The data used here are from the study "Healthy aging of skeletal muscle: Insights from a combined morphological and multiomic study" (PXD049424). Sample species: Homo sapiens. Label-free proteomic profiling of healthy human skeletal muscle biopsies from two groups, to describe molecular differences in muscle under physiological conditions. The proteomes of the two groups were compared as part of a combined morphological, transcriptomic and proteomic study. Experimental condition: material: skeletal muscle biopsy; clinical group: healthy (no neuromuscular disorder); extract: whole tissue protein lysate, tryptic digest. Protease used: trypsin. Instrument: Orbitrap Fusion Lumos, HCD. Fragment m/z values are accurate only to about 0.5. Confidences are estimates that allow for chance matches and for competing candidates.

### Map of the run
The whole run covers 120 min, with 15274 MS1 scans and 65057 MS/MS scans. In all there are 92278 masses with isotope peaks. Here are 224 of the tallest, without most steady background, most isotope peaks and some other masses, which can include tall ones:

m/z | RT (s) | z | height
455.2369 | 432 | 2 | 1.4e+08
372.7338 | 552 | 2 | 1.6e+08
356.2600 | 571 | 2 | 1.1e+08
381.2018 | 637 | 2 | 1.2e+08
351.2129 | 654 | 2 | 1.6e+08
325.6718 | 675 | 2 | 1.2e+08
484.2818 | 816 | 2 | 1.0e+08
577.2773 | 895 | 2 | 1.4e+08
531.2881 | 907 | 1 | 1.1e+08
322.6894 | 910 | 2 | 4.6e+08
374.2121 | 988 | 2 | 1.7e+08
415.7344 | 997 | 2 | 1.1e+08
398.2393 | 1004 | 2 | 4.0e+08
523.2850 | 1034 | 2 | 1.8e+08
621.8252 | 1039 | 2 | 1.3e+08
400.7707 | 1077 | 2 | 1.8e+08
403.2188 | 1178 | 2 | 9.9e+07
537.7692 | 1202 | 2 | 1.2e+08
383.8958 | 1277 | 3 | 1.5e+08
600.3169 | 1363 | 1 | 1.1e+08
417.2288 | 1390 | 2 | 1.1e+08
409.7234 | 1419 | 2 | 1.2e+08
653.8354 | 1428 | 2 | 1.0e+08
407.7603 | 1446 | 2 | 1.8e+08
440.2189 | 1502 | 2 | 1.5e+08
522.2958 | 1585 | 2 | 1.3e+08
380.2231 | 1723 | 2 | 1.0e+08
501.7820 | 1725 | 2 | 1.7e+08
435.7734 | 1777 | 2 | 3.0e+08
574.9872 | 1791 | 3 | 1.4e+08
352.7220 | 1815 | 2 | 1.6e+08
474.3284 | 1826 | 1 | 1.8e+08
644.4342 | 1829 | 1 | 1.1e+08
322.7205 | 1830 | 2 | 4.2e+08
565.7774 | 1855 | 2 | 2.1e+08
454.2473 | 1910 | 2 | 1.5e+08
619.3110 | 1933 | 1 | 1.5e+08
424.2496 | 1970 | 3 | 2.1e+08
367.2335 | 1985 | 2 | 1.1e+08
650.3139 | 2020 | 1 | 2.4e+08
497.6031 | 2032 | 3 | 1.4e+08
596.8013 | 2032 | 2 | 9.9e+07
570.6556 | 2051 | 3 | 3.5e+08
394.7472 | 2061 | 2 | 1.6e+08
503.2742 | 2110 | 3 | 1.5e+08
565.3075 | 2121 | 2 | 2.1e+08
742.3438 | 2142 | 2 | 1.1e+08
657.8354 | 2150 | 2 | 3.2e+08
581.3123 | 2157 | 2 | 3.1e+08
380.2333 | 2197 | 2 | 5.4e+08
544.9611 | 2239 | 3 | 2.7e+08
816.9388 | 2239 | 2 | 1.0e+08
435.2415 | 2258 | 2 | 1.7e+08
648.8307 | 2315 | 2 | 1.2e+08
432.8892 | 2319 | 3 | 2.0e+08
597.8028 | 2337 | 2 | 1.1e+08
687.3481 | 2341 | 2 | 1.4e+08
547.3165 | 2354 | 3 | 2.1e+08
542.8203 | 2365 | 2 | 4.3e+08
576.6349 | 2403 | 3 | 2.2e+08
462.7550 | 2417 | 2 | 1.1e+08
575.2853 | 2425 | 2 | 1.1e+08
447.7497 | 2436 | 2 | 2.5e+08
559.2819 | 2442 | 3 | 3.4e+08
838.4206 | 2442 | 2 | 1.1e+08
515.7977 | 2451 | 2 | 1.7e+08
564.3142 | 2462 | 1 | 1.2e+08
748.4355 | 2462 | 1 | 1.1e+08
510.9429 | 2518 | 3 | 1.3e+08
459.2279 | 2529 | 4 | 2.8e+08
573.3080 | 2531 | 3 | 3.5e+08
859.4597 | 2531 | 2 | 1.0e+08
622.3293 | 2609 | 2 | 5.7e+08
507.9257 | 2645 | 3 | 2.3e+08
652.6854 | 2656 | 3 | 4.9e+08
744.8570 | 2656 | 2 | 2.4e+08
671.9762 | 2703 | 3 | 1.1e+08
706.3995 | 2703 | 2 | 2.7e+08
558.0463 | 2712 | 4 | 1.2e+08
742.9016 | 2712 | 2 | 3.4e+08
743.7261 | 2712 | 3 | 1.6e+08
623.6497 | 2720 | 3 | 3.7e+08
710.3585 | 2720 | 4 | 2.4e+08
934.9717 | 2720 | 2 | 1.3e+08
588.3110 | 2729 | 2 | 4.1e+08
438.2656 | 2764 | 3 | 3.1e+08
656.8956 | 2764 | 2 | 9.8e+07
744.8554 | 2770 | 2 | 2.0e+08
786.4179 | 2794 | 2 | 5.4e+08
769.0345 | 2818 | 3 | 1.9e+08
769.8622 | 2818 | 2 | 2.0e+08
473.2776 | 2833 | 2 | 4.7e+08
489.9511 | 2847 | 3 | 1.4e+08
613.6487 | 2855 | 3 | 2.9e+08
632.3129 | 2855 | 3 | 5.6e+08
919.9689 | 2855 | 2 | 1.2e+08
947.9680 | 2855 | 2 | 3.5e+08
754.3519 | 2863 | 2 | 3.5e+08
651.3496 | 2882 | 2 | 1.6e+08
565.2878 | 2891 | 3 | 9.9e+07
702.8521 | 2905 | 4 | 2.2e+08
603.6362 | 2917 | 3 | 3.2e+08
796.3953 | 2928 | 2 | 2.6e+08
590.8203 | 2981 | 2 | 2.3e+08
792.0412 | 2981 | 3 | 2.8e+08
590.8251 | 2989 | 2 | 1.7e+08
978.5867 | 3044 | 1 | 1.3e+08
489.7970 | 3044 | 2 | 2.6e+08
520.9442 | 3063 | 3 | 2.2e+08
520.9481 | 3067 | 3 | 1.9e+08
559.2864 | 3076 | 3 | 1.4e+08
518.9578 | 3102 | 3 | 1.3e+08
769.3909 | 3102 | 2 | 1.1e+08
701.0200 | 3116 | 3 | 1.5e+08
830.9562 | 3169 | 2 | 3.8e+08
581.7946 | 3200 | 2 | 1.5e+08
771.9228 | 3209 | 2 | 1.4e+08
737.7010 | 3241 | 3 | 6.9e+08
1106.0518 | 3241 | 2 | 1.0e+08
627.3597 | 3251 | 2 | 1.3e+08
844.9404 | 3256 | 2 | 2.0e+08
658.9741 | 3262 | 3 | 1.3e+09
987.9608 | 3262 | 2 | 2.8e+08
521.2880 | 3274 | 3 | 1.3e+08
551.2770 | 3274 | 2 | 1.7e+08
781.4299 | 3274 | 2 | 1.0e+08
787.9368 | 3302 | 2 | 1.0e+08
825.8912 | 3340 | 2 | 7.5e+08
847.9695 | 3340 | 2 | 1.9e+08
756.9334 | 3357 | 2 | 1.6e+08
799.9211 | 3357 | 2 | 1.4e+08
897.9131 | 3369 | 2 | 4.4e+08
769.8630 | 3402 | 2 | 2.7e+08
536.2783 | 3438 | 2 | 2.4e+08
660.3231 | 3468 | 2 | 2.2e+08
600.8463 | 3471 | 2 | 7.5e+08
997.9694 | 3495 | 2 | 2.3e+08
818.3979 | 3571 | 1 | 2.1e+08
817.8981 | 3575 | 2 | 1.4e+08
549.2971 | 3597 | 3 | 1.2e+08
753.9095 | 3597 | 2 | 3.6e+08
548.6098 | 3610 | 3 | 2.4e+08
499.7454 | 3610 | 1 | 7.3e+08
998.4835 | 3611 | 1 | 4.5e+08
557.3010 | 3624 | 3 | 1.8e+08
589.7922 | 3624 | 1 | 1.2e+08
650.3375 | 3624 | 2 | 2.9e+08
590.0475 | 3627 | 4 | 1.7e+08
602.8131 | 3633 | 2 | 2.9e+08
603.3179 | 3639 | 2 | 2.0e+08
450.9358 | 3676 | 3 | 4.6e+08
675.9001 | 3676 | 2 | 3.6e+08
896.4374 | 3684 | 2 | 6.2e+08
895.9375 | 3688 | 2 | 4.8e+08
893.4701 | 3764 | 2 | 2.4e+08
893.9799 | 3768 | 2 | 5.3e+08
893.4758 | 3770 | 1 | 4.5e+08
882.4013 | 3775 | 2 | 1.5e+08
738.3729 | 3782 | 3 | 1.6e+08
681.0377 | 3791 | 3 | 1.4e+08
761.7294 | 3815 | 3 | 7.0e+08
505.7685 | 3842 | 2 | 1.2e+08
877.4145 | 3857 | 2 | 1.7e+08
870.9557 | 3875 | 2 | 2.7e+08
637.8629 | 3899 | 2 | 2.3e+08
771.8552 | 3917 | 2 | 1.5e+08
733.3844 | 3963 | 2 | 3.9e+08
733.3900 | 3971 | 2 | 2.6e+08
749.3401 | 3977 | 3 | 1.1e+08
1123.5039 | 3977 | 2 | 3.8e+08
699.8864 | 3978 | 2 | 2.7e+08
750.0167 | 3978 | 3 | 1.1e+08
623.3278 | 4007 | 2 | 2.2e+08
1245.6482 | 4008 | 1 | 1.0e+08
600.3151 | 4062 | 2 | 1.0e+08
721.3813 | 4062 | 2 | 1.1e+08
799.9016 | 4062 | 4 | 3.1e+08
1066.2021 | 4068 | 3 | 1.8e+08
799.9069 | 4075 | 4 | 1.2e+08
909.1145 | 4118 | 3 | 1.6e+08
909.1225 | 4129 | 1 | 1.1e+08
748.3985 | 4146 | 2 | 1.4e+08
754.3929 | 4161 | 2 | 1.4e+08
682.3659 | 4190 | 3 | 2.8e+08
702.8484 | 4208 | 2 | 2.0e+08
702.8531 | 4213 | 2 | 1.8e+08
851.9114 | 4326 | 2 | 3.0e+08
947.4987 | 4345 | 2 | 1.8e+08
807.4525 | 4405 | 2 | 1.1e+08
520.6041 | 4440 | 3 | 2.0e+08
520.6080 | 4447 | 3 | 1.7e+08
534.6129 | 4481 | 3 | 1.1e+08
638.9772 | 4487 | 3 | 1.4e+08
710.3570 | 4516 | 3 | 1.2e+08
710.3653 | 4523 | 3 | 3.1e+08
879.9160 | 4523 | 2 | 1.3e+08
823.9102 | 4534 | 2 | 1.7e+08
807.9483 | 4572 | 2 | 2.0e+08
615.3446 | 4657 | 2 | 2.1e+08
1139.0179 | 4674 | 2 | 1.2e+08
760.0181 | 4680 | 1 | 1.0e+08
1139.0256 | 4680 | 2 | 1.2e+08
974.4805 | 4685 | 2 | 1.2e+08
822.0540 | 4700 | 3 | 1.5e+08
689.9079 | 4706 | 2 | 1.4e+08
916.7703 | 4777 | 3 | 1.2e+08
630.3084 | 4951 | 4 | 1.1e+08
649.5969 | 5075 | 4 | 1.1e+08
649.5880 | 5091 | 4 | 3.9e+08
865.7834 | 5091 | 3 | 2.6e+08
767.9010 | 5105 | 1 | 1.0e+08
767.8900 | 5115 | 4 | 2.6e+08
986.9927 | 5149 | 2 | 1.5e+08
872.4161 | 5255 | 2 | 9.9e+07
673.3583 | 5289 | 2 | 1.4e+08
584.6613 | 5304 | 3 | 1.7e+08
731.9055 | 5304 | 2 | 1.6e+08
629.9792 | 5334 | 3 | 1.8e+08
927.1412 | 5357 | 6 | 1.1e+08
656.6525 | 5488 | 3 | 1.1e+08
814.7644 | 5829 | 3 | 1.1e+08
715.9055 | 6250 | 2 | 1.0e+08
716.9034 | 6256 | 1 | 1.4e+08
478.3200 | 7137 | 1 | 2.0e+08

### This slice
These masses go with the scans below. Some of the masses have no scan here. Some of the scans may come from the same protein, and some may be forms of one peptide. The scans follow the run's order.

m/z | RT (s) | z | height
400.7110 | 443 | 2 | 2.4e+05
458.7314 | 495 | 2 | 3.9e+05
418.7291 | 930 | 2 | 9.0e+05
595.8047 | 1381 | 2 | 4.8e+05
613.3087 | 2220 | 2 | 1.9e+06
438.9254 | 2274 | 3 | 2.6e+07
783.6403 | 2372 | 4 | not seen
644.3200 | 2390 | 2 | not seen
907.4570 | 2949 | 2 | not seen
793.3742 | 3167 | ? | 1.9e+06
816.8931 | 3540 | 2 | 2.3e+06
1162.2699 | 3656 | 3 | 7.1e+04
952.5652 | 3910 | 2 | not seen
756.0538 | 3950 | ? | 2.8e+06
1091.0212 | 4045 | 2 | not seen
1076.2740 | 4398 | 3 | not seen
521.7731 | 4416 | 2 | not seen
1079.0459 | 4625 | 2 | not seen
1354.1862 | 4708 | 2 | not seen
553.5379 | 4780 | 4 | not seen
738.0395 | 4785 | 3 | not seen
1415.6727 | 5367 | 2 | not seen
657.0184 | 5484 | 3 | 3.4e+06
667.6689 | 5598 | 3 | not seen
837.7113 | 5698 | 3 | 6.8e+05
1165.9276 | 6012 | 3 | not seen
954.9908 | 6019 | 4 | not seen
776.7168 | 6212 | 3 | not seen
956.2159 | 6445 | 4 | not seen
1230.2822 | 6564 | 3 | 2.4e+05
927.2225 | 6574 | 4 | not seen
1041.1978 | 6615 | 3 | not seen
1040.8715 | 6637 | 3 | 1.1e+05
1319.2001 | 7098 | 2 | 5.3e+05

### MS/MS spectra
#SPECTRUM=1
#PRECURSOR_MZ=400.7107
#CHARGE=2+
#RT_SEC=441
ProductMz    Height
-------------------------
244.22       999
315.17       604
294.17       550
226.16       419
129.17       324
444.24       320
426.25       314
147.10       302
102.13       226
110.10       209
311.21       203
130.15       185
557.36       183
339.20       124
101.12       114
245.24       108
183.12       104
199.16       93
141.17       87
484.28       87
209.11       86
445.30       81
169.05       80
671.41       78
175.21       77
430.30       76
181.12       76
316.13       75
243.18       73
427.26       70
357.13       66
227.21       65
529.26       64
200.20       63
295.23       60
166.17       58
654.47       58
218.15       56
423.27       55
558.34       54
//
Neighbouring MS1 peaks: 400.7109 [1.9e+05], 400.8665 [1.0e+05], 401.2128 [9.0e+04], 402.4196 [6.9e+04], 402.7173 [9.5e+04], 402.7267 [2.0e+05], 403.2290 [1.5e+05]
Peak identities: 147.10 = y1; 244.22 = y2; 315.17 = y3; 444.24 = y4; 557.36 = y5; 671.41 = y6; 357.13 = b3; 129.17 = y1-H2O; 339.20 = b3-H2O; 102.13 = a1; 529.26 = a5; 226.16 = y2-H2O or b2-H2O; 445.30 = y4 isotope; 558.34 = y5 isotope
Top candidate: ENIEAPK
Confidence: high
Source protein: Myosin-binding protein H (MYBPH, Q13203)

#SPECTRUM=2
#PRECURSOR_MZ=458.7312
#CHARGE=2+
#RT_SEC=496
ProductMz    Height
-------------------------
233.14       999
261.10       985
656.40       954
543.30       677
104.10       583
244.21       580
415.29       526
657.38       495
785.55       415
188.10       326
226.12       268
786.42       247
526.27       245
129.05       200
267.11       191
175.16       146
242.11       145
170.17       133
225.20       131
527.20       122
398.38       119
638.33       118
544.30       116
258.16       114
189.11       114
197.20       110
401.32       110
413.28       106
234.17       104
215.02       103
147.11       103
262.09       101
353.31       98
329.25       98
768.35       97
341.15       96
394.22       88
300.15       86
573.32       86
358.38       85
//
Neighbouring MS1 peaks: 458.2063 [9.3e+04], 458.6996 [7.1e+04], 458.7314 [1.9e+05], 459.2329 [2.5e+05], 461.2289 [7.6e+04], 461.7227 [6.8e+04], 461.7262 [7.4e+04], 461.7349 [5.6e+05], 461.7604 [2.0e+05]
Peak identities: 147.11 = y1; 244.21 = y2; 358.38 = y3; 415.29 = y4; 543.30 = y5; 656.40 = y6; 785.55 = y7; 261.10 = b2; 129.05 = y1-H2O; 226.12 = y2-H2O; 526.27 = y5-NH3; 233.14 = a2; 544.30 = y5 isotope; 657.38 = y6 isotope; 786.42 = y7 isotope
Top candidate: MEIQGNPK
Confidence: high
Source protein: Myosin-binding protein H (MYBPH, Q13203)

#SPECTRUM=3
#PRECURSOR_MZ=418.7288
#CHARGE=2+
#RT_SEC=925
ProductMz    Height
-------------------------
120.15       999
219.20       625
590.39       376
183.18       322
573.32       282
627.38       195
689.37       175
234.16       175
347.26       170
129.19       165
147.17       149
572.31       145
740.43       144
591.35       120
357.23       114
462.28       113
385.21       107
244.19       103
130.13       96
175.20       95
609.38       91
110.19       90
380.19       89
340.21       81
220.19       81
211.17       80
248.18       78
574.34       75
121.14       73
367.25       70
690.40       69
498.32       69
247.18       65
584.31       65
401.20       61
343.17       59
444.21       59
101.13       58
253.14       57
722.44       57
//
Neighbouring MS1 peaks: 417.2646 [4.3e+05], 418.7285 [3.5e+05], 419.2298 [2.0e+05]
Peak identities: 147.17 = y1; 234.16 = y2; 462.28 = y4; 590.39 = y5; 689.37 = y6; 247.18 = b2; 690.40 = b6; 129.19 = y1-H2O; 444.21 = y4-H2O; 572.31 = y5-H2O; 573.32 = y5-NH3; 357.23 = b3-H2O; 219.20 = a2; 347.26 = y3 or a3; 574.34 = y5-NH3 isotope; 591.35 = y5 isotope
Top candidate: FVQDLSK
Confidence: high
Source protein: UTP--glucose-1-phosphate uridylyltransferase (UGP2, Q16851)

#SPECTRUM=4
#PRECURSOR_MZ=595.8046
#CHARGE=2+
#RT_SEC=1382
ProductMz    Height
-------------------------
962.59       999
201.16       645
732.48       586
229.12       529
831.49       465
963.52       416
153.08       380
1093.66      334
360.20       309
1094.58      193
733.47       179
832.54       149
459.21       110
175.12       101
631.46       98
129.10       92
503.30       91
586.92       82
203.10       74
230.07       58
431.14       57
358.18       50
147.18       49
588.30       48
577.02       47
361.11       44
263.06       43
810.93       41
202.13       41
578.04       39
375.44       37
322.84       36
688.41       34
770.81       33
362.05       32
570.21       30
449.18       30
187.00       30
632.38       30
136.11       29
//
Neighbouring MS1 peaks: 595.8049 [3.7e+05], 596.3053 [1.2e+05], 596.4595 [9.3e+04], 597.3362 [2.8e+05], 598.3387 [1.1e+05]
Peak identities: 175.12 = y1; 375.44 = y3; 503.30 = y4; 631.46 = y5; 732.48 = y6; 831.49 = y7; 962.59 = y8; 1093.66 = y9; 229.12 = b2; 360.20 = b3; 459.21 = b4; 688.41 = b6; 201.16 = a2; 431.14 = a4; 586.92 = precursor-H2O^2; 361.11 = b3 isotope; 632.38 = y5 isotope; 733.47 = y6 isotope; 832.54 = y7 isotope; 963.52 = y8 isotope; 1094.58 = y9 isotope
Top candidate: PMMVTQQTVR
Confidence: high
Source protein: Myosin-binding protein H (MYBPH, Q13203)

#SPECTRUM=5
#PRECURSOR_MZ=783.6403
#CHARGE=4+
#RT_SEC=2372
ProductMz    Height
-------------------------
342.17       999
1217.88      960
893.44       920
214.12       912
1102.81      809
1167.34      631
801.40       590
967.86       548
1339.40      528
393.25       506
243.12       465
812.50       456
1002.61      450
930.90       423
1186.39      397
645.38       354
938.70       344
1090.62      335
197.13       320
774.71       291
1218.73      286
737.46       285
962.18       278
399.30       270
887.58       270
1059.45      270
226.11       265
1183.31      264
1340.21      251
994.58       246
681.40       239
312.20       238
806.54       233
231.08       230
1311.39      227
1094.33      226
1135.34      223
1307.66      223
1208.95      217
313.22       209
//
Peak identities: 312.20 = y2; 399.30 = y3; 393.25 = y7^2; 938.70 = y17^2; 1002.61 = y18^2; 1059.45 = y19^2; 1102.81 = y20^2; 1167.34 = y21^2; 1217.88 = y22^2; 812.50 = y22^3; 1339.40 = y25^2; 893.44 = y25^3; 930.90 = y26^3; 214.12 = b2; 342.17 = b3; 197.13 = b2-NH3; 681.40 = b7-NH3; 1208.95 = y22-H2O^2 or y22-NH3^2
Top candidate: VNQIGSVTESLQAC[Trioxidation]KLAQANGWGVMVSHR
Confidence: very low
Source protein: Alpha-enolase (ENO1, P06733), if the peptide is right

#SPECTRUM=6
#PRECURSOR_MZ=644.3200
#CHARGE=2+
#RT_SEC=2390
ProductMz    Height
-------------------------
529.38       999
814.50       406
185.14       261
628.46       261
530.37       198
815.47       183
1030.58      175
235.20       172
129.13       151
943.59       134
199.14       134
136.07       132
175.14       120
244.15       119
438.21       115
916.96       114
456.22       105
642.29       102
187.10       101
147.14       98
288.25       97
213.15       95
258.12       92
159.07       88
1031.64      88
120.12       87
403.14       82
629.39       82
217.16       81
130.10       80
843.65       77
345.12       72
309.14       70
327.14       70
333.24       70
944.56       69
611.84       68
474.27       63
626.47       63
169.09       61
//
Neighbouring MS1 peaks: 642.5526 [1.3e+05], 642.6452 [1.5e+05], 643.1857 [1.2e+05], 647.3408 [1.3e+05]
Peak identities: 175.14 = y1; 333.24 = y3; 529.38 = y5; 628.46 = y6; 814.50 = y7; 943.59 = y8; 1030.58 = y9; 187.10 = b2; 258.12 = b3; 345.12 = b4; 474.27 = b5; 169.09 = b2-H2O; 327.14 = b4-H2O; 456.22 = b5-H2O; 642.29 = b6-H2O; 530.37 = y5 isotope; 629.39 = y6 isotope; 815.47 = y7 isotope; 944.56 = y8 isotope; 1031.64 = y9 isotope
Top candidate: EGASEWVPVSAR
Confidence: high
Source protein: Myosin-binding protein H (MYBPH, Q13203)

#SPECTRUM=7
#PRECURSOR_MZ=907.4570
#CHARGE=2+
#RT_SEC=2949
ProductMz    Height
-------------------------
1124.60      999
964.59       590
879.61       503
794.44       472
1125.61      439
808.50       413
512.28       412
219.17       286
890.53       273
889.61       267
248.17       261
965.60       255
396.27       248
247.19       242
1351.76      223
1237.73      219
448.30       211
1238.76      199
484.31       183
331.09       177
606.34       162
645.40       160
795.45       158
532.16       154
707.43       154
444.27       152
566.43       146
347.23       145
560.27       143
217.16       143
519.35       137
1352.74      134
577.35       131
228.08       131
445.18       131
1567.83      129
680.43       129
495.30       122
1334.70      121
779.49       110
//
Peak identities: 248.17 = y2; 347.23 = y3; 448.30 = y4; 519.35 = y5; 606.34 = y6; 707.43 = y7; 794.44 = y8; 964.59 = y10; 1124.60 = y11; 1237.73 = y12; 1351.76 = y13; 1567.83 = y15; 247.19 = b2; 577.35 = b5; 890.53 = y9-NH3; 1334.70 = y13-NH3; 560.27 = b5-NH3; 219.17 = a2; 795.45 = y8 isotope; 965.60 = y10 isotope; 1125.61 = y11 isotope; 1238.76 = y12 isotope; 1352.74 = y13 isotope
Top candidate: VFSENLC[Carbamidomethyl]GLSTSATVTK
Confidence: high
Source protein: Myosin-binding protein H (MYBPH, Q13203)

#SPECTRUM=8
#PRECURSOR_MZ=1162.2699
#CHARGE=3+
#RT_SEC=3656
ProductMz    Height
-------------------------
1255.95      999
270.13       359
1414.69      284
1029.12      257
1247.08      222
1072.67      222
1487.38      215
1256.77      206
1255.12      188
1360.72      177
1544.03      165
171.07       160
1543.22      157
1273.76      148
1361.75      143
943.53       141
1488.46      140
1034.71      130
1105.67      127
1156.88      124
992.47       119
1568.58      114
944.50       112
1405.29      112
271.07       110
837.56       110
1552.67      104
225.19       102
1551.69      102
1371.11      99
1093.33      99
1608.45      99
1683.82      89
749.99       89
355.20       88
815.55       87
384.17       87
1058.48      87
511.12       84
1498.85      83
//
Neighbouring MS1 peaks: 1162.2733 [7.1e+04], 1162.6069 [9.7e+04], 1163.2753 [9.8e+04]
Peak identities: 943.53 = y8; 1058.48 = y9; 1273.76 = y11; 1360.72 = y12; 1568.58 = y14; 1093.33 = y19^2; 1255.12 = y22^2; 837.56 = y22^3; 1487.38 = y26^2; 1034.71 = y27^3; 171.07 = b2; 270.13 = b3; 511.12 = b5; 1072.67 = b10; 384.17 = y3-H2O; 1551.69 = y27^2 or y14-NH3; 1361.75 = y12 isotope
Top candidate: VAVIQFSDDPKVEFLLNAHSSKDEVQNAVQR picked at isotope +1
Confidence: very low
Other contenders: VAVIQFSDDPKVEFLLN[Deamidated]AHSSKDEVQNAVQR [very low]; VAVIQFSDDPKVEFLLNAHSSKDEVQNAVQ[Deamidated]R [very low]; VAVIQFSDDPKVEFLLNAHSSKDEVQN[Deamidated]AVQR [very low]
Source protein: Collagen alpha-3(VI) chain (COL6A3, P12111), if the peptide is right

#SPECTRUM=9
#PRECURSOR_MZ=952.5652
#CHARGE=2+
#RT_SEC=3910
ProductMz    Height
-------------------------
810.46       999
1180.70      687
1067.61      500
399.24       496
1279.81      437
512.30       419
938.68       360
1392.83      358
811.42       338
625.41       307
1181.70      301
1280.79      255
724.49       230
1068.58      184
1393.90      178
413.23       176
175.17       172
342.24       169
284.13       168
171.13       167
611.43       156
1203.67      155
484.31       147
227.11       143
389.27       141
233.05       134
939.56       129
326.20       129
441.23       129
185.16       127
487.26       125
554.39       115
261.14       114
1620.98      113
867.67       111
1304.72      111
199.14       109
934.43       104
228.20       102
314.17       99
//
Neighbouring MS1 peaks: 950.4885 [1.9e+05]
Peak identities: 175.17 = y1; 810.46 = y8; 938.68 = y9; 1067.61 = y10; 1180.70 = y11; 1279.81 = y12; 1392.83 = y13; 1620.98 = y15; 867.67 = y16^2; 171.13 = b2; 284.13 = b3; 399.24 = b4; 512.30 = b5; 625.41 = b6; 724.49 = b7; 484.31 = a5; 811.42 = y8 isotope; 939.56 = y9 isotope; 1068.58 = y10 isotope; 1181.70 = y11 isotope; 1280.79 = y12 isotope; 1393.90 = y13 isotope
Top candidate: AVIDILVIEKPGPPSSIR
Confidence: high
Source protein: Myosin-binding protein H (MYBPH, Q13203)

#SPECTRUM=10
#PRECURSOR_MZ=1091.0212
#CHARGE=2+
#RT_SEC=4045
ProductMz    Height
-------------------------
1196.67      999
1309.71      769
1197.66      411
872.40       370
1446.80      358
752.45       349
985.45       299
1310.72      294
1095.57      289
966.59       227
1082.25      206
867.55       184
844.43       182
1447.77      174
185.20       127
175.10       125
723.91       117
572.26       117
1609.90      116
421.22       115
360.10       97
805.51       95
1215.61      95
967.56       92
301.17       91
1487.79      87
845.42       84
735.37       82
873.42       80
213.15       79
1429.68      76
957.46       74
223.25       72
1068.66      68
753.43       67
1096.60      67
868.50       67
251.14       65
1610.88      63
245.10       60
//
Peak identities: 175.10 = y1; 421.22 = y3; 752.45 = y6; 867.55 = y7; 966.59 = y8; 1095.57 = y9; 1196.67 = y10; 1309.71 = y11; 1446.80 = y12; 723.91 = y12^2; 1609.90 = y13; 805.51 = y13^2; 213.15 = b2; 572.26 = b5; 735.37 = b6; 872.40 = b7; 985.45 = b8; 1215.61 = b10; 1429.68 = b12; 1068.66 = b9-H2O; 185.20 = a2; 844.43 = a7; 957.46 = a8; 1082.25 = precursor-H2O^2; 753.43 = y6 isotope; 868.50 = y7 isotope; 873.42 = b7 isotope; 1096.60 = y9 isotope; 1197.66 = y10 isotope; 1310.72 = y11 isotope; 1447.77 = y12 isotope; 1610.88 = y13 isotope
Top candidate: IVDEDYHLTEVDTMVFVR
Confidence: fairly high
Source protein: Myosin light chain kinase 2, skeletal/cardiac muscle (MYLK2, Q9H1R3)

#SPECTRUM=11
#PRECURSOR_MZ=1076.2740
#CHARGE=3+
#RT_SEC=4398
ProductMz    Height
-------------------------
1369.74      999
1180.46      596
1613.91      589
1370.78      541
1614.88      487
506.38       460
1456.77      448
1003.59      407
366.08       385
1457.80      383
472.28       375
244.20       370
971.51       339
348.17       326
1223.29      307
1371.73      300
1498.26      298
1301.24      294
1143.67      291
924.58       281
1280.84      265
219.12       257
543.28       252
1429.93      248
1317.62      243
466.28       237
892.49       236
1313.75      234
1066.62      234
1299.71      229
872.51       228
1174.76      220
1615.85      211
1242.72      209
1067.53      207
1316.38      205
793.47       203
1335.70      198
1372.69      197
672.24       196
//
Peak identities: 672.24 = y6; 872.51 = y8; 971.51 = y9; 1369.74 = y13; 348.17 = b3; 892.49 = b15^2; 1003.59 = y19-H2O^2; 1429.93 = y26-H2O^2; 1316.38 = b24-H2O^2 or y24-H2O^2; 1370.78 = y13 isotope
Top candidate: HPIQVSRRLLSRPQDALEGVVLSPSLEAR picked at isotope +3
Confidence: fairly high
Source protein: ATPase family AAA domain-containing protein 3A (ATAD3A, Q9NVI7)

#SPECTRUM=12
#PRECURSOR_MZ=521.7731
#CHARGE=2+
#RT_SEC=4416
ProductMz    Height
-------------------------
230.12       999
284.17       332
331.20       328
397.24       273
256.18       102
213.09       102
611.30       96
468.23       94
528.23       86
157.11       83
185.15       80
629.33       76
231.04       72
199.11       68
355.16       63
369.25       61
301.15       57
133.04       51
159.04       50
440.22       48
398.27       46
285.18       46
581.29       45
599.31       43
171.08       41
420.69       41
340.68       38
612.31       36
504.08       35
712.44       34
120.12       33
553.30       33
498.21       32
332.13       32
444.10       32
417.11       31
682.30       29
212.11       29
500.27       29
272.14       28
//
Peak identities: 133.04 = y1; 230.12 = y2; 331.20 = y3; 185.15 = b2; 468.23 = b4; 581.29 = b5; 712.44 = b6; 212.11 = y2-H2O; 213.09 = y2-NH3; 444.10 = y4-H2O; 157.11 = a2; 440.22 = a4; 553.30 = a5; 159.04 = immonium W
Top candidate: IAPWIMTPN
Confidence: high
Source protein: Protein-arginine deiminase type-2 (PADI2, Q9Y2J8)

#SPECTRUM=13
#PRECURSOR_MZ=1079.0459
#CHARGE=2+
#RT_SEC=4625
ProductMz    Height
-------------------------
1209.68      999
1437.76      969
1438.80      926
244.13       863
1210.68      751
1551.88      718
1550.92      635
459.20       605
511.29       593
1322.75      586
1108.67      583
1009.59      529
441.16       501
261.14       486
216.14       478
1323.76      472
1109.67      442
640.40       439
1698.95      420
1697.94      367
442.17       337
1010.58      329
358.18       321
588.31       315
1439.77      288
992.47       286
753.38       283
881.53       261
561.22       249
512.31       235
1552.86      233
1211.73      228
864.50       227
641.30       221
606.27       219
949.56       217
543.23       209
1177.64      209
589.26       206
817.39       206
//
Peak identities: 261.14 = y2; 511.29 = y4; 640.40 = y5; 753.38 = y6; 881.53 = y7; 1010.58 = y8; 1109.67 = y9; 1210.68 = y10; 1323.76 = y11; 1438.80 = y12; 1551.88 = y13; 1698.95 = y14; 244.13 = b2; 358.18 = b3; 459.20 = b4; 606.27 = b5; 864.50 = y7-NH3; 992.47 = y8-H2O; 441.16 = b4-H2O; 588.31 = b5-H2O; 817.39 = b7-NH3; 216.14 = a2; 512.31 = y4 isotope; 641.30 = y5 isotope; 1211.73 = y10 isotope; 1439.77 = y12 isotope; 1552.86 = y13 isotope
Top candidate: NENTFLDLTVQ[Deamidated]QIEHLNK
Confidence: low
Other contenders: NENTFLDLTVQQIEHLNK picked at isotope +1 [very low]
Source protein: UTP--glucose-1-phosphate uridylyltransferase (UGP2, Q16851), if the peptide is right

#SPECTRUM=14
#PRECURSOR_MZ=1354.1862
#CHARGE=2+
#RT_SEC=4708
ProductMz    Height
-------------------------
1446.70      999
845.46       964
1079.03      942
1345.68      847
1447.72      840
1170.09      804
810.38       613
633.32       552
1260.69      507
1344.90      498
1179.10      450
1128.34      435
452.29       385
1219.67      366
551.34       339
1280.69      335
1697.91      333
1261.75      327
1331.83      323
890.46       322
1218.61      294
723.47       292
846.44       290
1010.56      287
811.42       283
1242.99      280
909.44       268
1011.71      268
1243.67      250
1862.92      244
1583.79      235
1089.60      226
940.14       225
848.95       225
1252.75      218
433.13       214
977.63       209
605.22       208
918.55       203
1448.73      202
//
Peak identities: 452.29 = y4; 551.34 = y5; 723.47 = y7; 810.38 = y8; 909.44 = y9; 1010.56 = y10; 1260.69 = y12; 433.13 = b3; 633.32 = b5; 845.46 = b7; 1089.60 = b9; 1218.61 = b10; 1331.83 = b11; 1446.70 = b12; 1583.79 = b13; 848.95 = b14^2; 1128.34 = b20^2; 1280.69 = b23^2; 1243.67 = y12-NH3; 940.14 = b16-H2O^2; 605.22 = a5; 1344.90 = precursor-H2O^2; 811.42 = y8 isotope; 846.44 = b7 isotope; 1261.75 = y12 isotope; 1447.72 = b12 isotope
Top candidate: RFESIPDMLELDHLTVSGDVTFGK picked at isotope +1
Confidence: high
Source protein: UTP--glucose-1-phosphate uridylyltransferase (UGP2, Q16851)

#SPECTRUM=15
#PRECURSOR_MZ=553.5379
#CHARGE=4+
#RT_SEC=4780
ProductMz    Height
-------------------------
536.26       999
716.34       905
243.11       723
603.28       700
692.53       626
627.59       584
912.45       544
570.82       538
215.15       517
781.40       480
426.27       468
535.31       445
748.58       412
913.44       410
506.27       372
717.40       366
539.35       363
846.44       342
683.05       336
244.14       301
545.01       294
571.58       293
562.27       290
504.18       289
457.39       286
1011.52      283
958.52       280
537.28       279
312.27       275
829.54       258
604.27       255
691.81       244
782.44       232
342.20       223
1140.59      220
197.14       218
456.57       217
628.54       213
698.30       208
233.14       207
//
Peak identities: 312.27 = y2; 426.27 = y3; 539.35 = y4; 781.40 = y6; 912.45 = y7; 1011.52 = y8; 506.27 = y8^2; 1140.59 = y9; 570.82 = y9^2; 627.59 = y10^2; 691.81 = y11^2; 748.58 = y12^2; 504.18 = b4; 603.28 = b5; 716.34 = b6; 829.54 = b7; 958.52 = b8; 536.26 = b9^2; 698.30 = b6-H2O; 562.27 = y9-NH3^2 or y9-H2O^2; 604.27 = b5 isotope; 717.40 = b6 isotope; 782.44 = y6 isotope; 913.44 = y7 isotope
Top candidate: DKEMVLLEIEVMNQLNHR
Confidence: high
Source protein: Myosin light chain kinase 2, skeletal/cardiac muscle (MYLK2, Q9H1R3)

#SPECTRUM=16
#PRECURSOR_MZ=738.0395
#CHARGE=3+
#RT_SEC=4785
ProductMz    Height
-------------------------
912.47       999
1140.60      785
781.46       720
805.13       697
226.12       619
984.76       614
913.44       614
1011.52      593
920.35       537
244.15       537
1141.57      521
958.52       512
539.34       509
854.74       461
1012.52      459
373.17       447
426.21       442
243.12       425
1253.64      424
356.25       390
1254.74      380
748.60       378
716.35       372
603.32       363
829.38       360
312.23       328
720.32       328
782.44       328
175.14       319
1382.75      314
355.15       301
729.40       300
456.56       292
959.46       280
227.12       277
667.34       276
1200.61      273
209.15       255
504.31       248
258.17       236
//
Peak identities: 175.14 = y1; 312.23 = y2; 426.21 = y3; 539.34 = y4; 667.34 = y5; 782.44 = y6; 913.44 = y7; 1012.52 = y8; 854.74 = y14^2; 920.35 = y15^2; 244.15 = b2; 373.17 = b3; 504.31 = b4; 603.32 = b5; 716.35 = b6; 829.38 = b7; 958.52 = b8; 1200.61 = b10; 226.12 = b2-H2O; 355.15 = b3-H2O; 959.46 = b8 isotope
Top candidate: DKEMVLLEIEVMN[Deamidated]QLNHR
Confidence: low
Other contenders: DKEMVLLEIEVMNQLNHR picked at isotope +1 [very low]; DKEMVLLEIEVMNQ[Deamidated]LNHR [very low]
Source protein: Myosin light chain kinase 2, skeletal/cardiac muscle (MYLK2, Q9H1R3)

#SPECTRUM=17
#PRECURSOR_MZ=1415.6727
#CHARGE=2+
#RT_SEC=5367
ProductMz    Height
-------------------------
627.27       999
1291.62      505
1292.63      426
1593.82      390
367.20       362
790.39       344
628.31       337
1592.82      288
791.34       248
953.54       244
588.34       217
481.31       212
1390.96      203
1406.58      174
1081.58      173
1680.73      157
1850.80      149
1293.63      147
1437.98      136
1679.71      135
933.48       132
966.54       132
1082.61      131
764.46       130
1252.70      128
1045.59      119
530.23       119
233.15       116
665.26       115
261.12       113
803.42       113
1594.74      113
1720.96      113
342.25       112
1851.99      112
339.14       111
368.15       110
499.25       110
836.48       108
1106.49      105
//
Peak identities: 367.20 = y3; 530.23 = y4; 627.27 = y5; 790.39 = y6; 953.54 = y7; 1593.82 = y13; 1680.73 = y14; 499.25 = b5; 481.31 = b5-H2O; 342.25 = a4; 1720.96 = a17; 1406.58 = precursor-H2O^2; 368.15 = y3 isotope; 628.31 = y5 isotope; 1594.74 = y13 isotope
Top candidate: VGNVEYFGLGNSPGFPLQ[Deamidated]YYPYYGK
Confidence: low
Other contenders: VGNVEYFGLGN[Deamidated]SPGFPLQYYPYYGK [very low]; VGNVEYFGLGNSPGFPLQYYPYYGK picked at isotope +1 [very low]
Source protein: Sodium/potassium-transporting ATPase subunit beta-1 (ATP1B1, P05026), if the peptide is right

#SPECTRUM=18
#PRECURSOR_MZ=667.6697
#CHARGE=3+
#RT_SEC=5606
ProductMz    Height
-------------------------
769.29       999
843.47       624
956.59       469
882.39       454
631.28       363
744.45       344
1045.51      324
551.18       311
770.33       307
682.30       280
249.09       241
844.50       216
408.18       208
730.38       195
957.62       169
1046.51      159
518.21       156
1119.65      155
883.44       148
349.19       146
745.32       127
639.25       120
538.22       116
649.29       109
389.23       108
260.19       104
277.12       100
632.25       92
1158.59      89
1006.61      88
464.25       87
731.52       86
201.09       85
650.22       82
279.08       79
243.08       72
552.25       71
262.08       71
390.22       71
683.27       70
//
Peak identities: 262.08 = y2; 349.19 = y3; 464.25 = y4; 551.18 = y5; 682.30 = y6; 769.29 = y7; 882.39 = y8; 1045.51 = y9; 1158.59 = y10; 631.28 = b6; 744.45 = b7; 843.47 = b8; 956.59 = b9; 1119.65 = b10; 552.25 = y5 isotope; 632.25 = b6 isotope; 683.27 = y6 isotope; 745.32 = b7 isotope; 770.33 = y7 isotope; 844.50 = b8 isotope; 883.44 = y8 isotope; 957.62 = b9 isotope; 1046.51 = y9 isotope
Top candidate: LPAGYEIVLYISMSDSDK
Confidence: high
Source protein: Protein-arginine deiminase type-2 (PADI2, Q9Y2J8)

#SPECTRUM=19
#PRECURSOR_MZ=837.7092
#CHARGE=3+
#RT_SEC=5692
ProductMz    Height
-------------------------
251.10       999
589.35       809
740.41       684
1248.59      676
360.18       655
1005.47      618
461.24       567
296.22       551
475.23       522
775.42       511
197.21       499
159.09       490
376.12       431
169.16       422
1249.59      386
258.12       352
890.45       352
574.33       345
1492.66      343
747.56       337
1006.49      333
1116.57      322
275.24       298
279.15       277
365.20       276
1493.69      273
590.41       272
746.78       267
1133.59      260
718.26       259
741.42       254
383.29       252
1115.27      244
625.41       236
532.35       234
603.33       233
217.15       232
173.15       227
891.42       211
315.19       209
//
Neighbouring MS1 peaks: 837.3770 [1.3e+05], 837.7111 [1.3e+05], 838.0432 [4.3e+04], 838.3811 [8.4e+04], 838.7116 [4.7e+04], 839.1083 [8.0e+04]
Peak identities: 275.24 = y2; 461.24 = y3; 532.35 = y4; 589.35 = y5; 775.42 = y6; 890.45 = y7; 1005.47 = y8; 1133.59 = y9; 1248.59 = y10; 1492.66 = y12; 746.78 = y12^2; 1116.57 = y19^2; 279.15 = b2; 376.12 = b3; 475.23 = b4; 574.33 = b5; 251.10 = a2; 159.09 = immonium W; 590.41 = y5 isotope; 891.42 = y7 isotope; 1006.49 = y8 isotope; 1249.59 = y10 isotope; 1493.69 = y12 isotope
Top candidate: DYPVVSIEDPFDQDDWGAWQK picked at isotope +1
Confidence: fairly high
Source protein: Alpha-enolase (ENO1, P06733)

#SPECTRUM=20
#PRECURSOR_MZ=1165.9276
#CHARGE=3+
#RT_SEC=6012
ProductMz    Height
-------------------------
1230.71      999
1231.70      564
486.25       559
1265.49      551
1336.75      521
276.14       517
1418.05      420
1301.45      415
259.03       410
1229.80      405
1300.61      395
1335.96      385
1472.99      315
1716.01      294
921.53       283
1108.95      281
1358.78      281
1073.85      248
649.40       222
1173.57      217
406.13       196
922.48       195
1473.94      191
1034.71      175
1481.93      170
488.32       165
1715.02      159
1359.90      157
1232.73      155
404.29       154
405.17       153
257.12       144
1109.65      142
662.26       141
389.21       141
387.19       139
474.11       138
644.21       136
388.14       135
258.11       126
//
Peak identities: 276.14 = y2; 389.21 = y3; 486.25 = y4; 649.40 = y5; 922.48 = y8; 1231.70 = y11; 1472.99 = y13; 1716.01 = y15; 1073.85 = y19^2; 1108.95 = y20^2; 1229.80 = y22^2; 1265.49 = y23^2; 1300.61 = y24^2; 1335.96 = y25^2; 1418.05 = y26^2; 1481.93 = y27^2; 259.03 = b2; 406.13 = b3; 662.26 = b5; 644.21 = b5-H2O; 1232.73 = y11 isotope; 1473.94 = y13 isotope
Top candidate: EEFQQYAAALQAGMEIGWLKPVIGSQ[Deamidated]YPLEK
Confidence: very low
Other contenders: EEFQQYAAALQ[Deamidated]AGMEIGWLKPVIGSQYPLEK [very low]
These differ only in where the modification sits.
Source protein: Quinone oxidoreductase (CRYZ, Q08257), if the peptide is right

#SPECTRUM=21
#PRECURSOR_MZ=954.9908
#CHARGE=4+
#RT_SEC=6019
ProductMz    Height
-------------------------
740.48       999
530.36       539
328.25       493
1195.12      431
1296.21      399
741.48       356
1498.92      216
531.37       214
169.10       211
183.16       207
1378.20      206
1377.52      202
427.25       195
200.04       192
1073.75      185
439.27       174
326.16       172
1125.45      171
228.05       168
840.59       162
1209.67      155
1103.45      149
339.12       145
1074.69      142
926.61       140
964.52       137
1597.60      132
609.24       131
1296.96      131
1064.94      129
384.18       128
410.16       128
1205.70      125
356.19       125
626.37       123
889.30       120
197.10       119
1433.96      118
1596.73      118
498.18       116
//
Peak identities: 530.36 = y5; 740.48 = y7; 1073.75 = y10; 1377.52 = y24^2; 1433.96 = y25^2; 1596.73 = y28^2; 1064.94 = y28^3; 200.04 = b2; 328.25 = b3; 427.25 = b4; 626.37 = b6; 183.16 = b2-NH3; 410.16 = b4-NH3; 609.24 = b6-NH3; 1209.67 = b11-H2O; 531.37 = y5 isotope; 741.48 = y7 isotope; 1074.69 = y10 isotope
Top candidate: AQQVQAPVELYSDWLTVGHVDEFMSFVPIPGTKK
Confidence: fairly high
Source protein: Protein-arginine deiminase type-2 (PADI2, Q9Y2J8)

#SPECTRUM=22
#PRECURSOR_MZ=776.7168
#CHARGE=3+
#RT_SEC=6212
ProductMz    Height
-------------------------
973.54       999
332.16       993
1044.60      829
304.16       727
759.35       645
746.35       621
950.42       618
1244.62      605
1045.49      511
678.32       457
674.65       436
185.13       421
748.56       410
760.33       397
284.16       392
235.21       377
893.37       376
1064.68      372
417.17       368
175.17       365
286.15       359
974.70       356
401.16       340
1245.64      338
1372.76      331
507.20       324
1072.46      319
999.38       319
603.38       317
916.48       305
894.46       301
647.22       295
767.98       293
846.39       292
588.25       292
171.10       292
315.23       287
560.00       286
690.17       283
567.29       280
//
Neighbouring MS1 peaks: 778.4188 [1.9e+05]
Peak identities: 284.16 = y2; 916.48 = y7; 973.54 = y8; 1044.60 = y9; 1244.62 = y11; 1372.76 = y12; 999.38 = y17^2; 1072.46 = y18^2; 185.13 = b2; 332.16 = b3; 678.32 = b12^2; 315.23 = b3-NH3; 304.16 = a3; 974.70 = y8 isotope; 1045.49 = y9 isotope; 1245.64 = y11 isotope
Top candidate: [Formyl]-VGFYVNTFQSIAGLEENFHK
Confidence: medium
Source protein: Myc box-dependent-interacting protein 1 (BIN1, O00499), if the peptide is right

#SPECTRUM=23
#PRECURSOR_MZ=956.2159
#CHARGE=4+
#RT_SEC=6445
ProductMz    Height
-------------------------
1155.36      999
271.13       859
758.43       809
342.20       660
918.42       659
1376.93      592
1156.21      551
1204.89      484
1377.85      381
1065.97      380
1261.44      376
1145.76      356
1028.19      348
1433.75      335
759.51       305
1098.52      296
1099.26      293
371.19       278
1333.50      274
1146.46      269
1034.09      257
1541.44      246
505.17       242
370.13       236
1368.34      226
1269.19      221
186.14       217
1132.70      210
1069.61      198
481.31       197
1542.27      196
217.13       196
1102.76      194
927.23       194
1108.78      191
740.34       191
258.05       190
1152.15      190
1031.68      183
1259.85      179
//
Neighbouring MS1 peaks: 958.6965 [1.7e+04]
Peak identities: 505.17 = y5; 758.43 = y8; 918.42 = y9; 1031.68 = y10; 1132.70 = y11; 1261.44 = y12; 927.23 = y17^2; 1034.09 = y19^2; 1098.52 = y20^2; 1155.36 = y21^2; 1204.89 = y22^2; 1333.50 = y24^2; 1376.93 = y25^2; 1541.44 = y28^2; 1028.19 = y28^3; 1108.78 = y30^3; 370.13 = b4; 740.34 = b7; 1069.61 = b10; 481.31 = b5-NH3; 271.13 = b3 or y3-H2O; 1259.85 = y23-H2O^2 or y23-NH3^2; 759.51 = y8 isotope
Top candidate: VGNVQELSELSEQVLETLHDAMHETLC[Carbamidomethyl]PGVTDAAK picked at isotope +1
Confidence: fairly high
Source protein: Collagen alpha-3(VI) chain (COL6A3, P12111)

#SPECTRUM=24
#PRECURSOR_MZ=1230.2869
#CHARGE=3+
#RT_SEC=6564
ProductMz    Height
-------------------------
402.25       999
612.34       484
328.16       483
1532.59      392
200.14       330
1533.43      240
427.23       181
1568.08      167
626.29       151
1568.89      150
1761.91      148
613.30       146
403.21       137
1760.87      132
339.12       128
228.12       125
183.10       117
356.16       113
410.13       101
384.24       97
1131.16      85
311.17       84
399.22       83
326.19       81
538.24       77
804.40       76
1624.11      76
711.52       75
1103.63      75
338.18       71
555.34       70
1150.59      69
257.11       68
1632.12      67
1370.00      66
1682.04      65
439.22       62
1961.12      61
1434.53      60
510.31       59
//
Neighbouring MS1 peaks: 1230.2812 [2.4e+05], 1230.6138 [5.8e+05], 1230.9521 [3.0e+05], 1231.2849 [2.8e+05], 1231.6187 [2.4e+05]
Against scan 21, the neutral mass is about 128.10 Da lighter. Shared peaks include that scan's b2, b3, b4 and b6. Moved by the same mass, divided by the ion's charge: that scan's y5 to 402.25 (y4 here), y7 to 612.34 (y6 here), y25^2 to 1370.00 (y24^2 here), y28^2 to 1532.59 (y27^2 here).
Peak identities: 402.25 = y4; 612.34 = y6; 711.52 = y7; 356.16 = y7^2; 1760.87 = y16; 1961.12 = y18; 1370.00 = y24^2; 1434.53 = y25^2; 1532.59 = y27^2; 1568.08 = y28^2; 1632.12 = y29^2; 200.14 = b2; 328.16 = b3; 427.23 = b4; 555.34 = b5; 626.29 = b6; 384.24 = y4-H2O; 183.10 = b2-NH3; 311.17 = b3-NH3; 410.13 = b4-NH3; 538.24 = b5-NH3; 804.40 = b8-H2O; 399.22 = a4; 403.21 = y4 isotope; 613.30 = y6 isotope; 1761.91 = y16 isotope
Top candidate: AQQVQAPVELYSDWLTVGHVDEFMSFVPIPGTK
Confidence: fairly high
Source protein: Protein-arginine deiminase type-2 (PADI2, Q9Y2J8)

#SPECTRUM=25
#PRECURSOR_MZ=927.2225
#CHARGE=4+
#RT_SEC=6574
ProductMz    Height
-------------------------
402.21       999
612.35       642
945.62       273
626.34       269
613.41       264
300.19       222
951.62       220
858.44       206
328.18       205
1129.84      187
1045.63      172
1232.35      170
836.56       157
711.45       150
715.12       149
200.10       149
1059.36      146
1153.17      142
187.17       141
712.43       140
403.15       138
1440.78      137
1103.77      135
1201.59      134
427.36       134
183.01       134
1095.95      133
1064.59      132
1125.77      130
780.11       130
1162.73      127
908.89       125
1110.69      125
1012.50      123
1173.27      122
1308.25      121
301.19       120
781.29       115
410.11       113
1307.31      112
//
Peak identities: 402.21 = y4; 612.35 = y6; 711.45 = y7; 858.44 = y8; 945.62 = y9; 1045.63 = y19^2; 200.10 = b2; 328.18 = b3; 427.36 = b4; 626.34 = b6; 951.62 = b9; 1064.59 = b10; 1307.31 = b23^2; 183.01 = b2-NH3; 410.11 = b4-NH3; 300.19 = a3; 403.15 = y4 isotope; 613.41 = y6 isotope
Top candidate: AQQVQAPVELYSDWLTVGHVDEFM[Oxidation]SFVPIPGTK picked at isotope +1
Confidence: fairly high
Source protein: Protein-arginine deiminase type-2 (PADI2, Q9Y2J8)

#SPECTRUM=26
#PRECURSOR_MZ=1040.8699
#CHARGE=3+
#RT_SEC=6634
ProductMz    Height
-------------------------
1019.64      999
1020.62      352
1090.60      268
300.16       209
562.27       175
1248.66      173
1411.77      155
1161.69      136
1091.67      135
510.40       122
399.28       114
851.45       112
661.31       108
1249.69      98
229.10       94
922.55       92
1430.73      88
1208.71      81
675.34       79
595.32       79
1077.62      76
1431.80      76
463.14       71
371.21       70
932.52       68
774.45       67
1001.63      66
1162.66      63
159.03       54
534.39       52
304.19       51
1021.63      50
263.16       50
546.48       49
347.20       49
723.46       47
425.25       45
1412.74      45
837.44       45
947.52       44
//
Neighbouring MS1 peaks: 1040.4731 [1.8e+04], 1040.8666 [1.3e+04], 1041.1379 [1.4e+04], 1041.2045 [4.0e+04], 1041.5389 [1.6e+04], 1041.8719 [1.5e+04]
Peak identities: 347.20 = y3; 595.32 = y5; 723.46 = y6; 851.45 = y8; 922.55 = y9; 1019.64 = y10; 510.40 = y10^2; 1090.60 = y11; 1161.69 = y12; 1248.66 = y13; 1411.77 = y14; 229.10 = b2; 300.16 = b3; 399.28 = b4; 562.27 = b5; 661.31 = b6; 774.45 = b7; 932.52 = b9; 1208.71 = b11; 1001.63 = y10-H2O; 1077.62 = b10-H2O; 371.21 = a4; 534.39 = a5; 159.03 = immonium W; 1020.62 = y10 isotope; 1091.67 = y11 isotope; 1162.66 = y12 isotope; 1249.69 = y13 isotope; 1412.74 = y14 isotope
Top candidate: VEAVYVLGTYLWTDVYSAAPAGAQTFSLK
Confidence: high
Source protein: Protein-arginine deiminase type-2 (PADI2, Q9Y2J8)

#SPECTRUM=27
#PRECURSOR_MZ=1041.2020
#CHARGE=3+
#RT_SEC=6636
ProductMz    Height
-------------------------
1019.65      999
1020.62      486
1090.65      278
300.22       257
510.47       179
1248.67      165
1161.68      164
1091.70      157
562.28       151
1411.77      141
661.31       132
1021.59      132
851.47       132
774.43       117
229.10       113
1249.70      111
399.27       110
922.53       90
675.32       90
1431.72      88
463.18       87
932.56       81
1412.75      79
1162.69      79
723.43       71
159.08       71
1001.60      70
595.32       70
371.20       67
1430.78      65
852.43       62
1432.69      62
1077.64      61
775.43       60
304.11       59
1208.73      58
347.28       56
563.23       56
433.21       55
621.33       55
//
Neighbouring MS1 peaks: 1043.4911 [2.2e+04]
Peak identities: 347.28 = y3; 595.32 = y5; 723.43 = y6; 851.47 = y8; 922.53 = y9; 1019.65 = y10; 510.47 = y10^2; 1090.65 = y11; 1161.68 = y12; 1248.67 = y13; 1411.77 = y14; 229.10 = b2; 300.22 = b3; 399.27 = b4; 562.28 = b5; 661.31 = b6; 774.43 = b7; 932.56 = b9; 1208.73 = b11; 1001.60 = y10-H2O; 1077.64 = b10-H2O; 371.20 = a4; 159.08 = immonium W; 563.23 = b5 isotope; 775.43 = b7 isotope; 852.43 = y8 isotope; 1020.62 = y10 isotope; 1091.70 = y11 isotope; 1162.69 = y12 isotope; 1249.70 = y13 isotope; 1412.75 = y14 isotope
Top candidate: VEAVYVLGTYLWTDVYSAAPAGAQTFSLK picked at isotope +1
Confidence: fairly high
Source protein: Protein-arginine deiminase type-2 (PADI2, Q9Y2J8)

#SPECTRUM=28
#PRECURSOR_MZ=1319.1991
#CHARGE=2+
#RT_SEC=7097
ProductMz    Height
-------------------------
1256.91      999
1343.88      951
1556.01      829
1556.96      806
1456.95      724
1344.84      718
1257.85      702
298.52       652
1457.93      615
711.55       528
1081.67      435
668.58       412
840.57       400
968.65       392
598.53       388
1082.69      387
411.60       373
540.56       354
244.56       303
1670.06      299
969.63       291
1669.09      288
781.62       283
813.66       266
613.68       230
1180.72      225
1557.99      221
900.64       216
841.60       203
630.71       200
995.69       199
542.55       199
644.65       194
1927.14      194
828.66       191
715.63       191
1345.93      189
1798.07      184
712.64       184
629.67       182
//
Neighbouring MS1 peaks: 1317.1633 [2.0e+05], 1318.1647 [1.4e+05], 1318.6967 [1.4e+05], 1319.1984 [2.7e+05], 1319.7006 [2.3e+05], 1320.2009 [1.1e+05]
Peak identities: 644.65 = y6; 715.63 = y7; 828.66 = y8; 1256.91 = y12; 1343.88 = y13; 1456.95 = y14; 1556.01 = y15; 1669.09 = y16; 1798.07 = y17; 1927.14 = y18; 598.53 = b6; 711.55 = b7; 840.57 = b8; 969.63 = b9; 712.64 = b7 isotope; 841.60 = b8 isotope; 1257.85 = y12 isotope; 1344.84 = y13 isotope; 1457.93 = y14 isotope; 1556.96 = y15 isotope; 1670.06 = y16 isotope
Top candidate: NADPAELEQ[Deamidated]IVLSPAFILAAESLPK
Confidence: very low
Other contenders: NADPAELEQIVLSPAFILAAESLPK picked at isotope +1 [very low]
The extra dalton could be deamidation or an isotope peak.
Source protein: Collagen alpha-3(VI) chain (COL6A3, P12111), if the peptide is right

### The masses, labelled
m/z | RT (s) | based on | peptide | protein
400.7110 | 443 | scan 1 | ENIEAPK | MYBPH
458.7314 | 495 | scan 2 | MEIQGNPK | MYBPH
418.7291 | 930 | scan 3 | FVQDLSK | UGP2
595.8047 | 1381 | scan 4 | PMMVTQQTVR | MYBPH
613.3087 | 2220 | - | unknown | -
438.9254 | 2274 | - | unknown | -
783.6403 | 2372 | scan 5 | VNQIGSVTESLQAC[Trioxidation]KLAQANGWGVMVSHR (only a guess) | ENO1, if the peptide is right
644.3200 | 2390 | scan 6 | EGASEWVPVSAR | MYBPH
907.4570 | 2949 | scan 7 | VFSENLC[Carbamidomethyl]GLSTSATVTK | MYBPH
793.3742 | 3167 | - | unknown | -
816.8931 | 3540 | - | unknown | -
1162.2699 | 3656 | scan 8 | VAVIQFSDDPKVEFLLNAHSSKDEVQNAVQR picked at isotope +1 (only a guess) | COL6A3, if the peptide is right
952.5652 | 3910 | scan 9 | AVIDILVIEKPGPPSSIR | MYBPH
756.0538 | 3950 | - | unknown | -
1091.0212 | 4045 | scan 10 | IVDEDYHLTEVDTMVFVR | MYLK2
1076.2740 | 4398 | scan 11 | HPIQVSRRLLSRPQDALEGVVLSPSLEAR picked at isotope +3 | ATAD3A
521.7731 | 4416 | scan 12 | IAPWIMTPN | PADI2
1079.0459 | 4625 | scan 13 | NENTFLDLTVQ[Deamidated]QIEHLNK (uncertain) | UGP2, if the peptide is right
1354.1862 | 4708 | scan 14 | RFESIPDMLELDHLTVSGDVTFGK picked at isotope +1 | UGP2
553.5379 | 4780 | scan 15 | DKEMVLLEIEVMNQLNHR | MYLK2
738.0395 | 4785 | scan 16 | DKEMVLLEIEVMN[Deamidated]QLNHR (modification uncertain) | MYLK2
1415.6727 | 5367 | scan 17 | VGNVEYFGLGNSPGFPLQ[Deamidated]YYPYYGK (only a guess) | ATP1B1, if the peptide is right
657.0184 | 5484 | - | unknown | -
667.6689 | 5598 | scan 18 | LPAGYEIVLYISMSDSDK | PADI2
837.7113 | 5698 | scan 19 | DYPVVSIEDPFDQDDWGAWQK picked at isotope +1 | ENO1
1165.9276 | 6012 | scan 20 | EEFQQYAAALQAGMEIGWLKPVIGSQ[Deamidated]YPLEK (only a guess) | CRYZ, if the peptide is right
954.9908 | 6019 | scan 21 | AQQVQAPVELYSDWLTVGHVDEFMSFVPIPGTKK | PADI2
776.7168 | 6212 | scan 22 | [Formyl]-VGFYVNTFQSIAGLEENFHK (uncertain) | BIN1, if the peptide is right
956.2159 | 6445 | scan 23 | VGNVQELSELSEQVLETLHDAMHETLC[Carbamidomethyl]PGVTDAAK picked at isotope +1 | COL6A3
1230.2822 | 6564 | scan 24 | AQQVQAPVELYSDWLTVGHVDEFMSFVPIPGTK | PADI2
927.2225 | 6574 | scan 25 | AQQVQAPVELYSDWLTVGHVDEFM[Oxidation]SFVPIPGTK picked at isotope +1 | PADI2
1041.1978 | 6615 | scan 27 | VEAVYVLGTYLWTDVYSAAPAGAQTFSLK picked at isotope +1 | PADI2
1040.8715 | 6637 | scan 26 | VEAVYVLGTYLWTDVYSAAPAGAQTFSLK | PADI2
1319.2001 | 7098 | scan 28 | NADPAELEQ[Deamidated]IVLSPAFILAAESLPK (only a guess) | COL6A3, if the peptide is right

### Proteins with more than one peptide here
- Scans 1, 2, 4, 6, 7 and 9: 6 peptides of Myosin-binding protein H (MYBPH, Q13203). These scans cover residues 112-133, 167-173, 257-274, 340-356 and 420-427 of its 477 residues.
- Scans 3 and 14: 2 peptides of UTP--glucose-1-phosphate uridylyltransferase (UGP2, Q16851). These scans cover residues 4-10 and 445-468 of its 508 residues. Scan 13 may belong here too.
- Scans 10, 15 and 16: 2 peptides of Myosin light chain kinase 2, skeletal/cardiac muscle (MYLK2, Q9H1R3). These scans cover residues 323-340 and 371-388 of its 596 residues.
- Scans 12, 18, 21, 24, 25, 26 and 27: 5 peptides of Protein-arginine deiminase type-2 (PADI2, Q9Y2J8). These scans cover residues 15-43, 194-211, 294-302 and 453-486 of its 665 residues.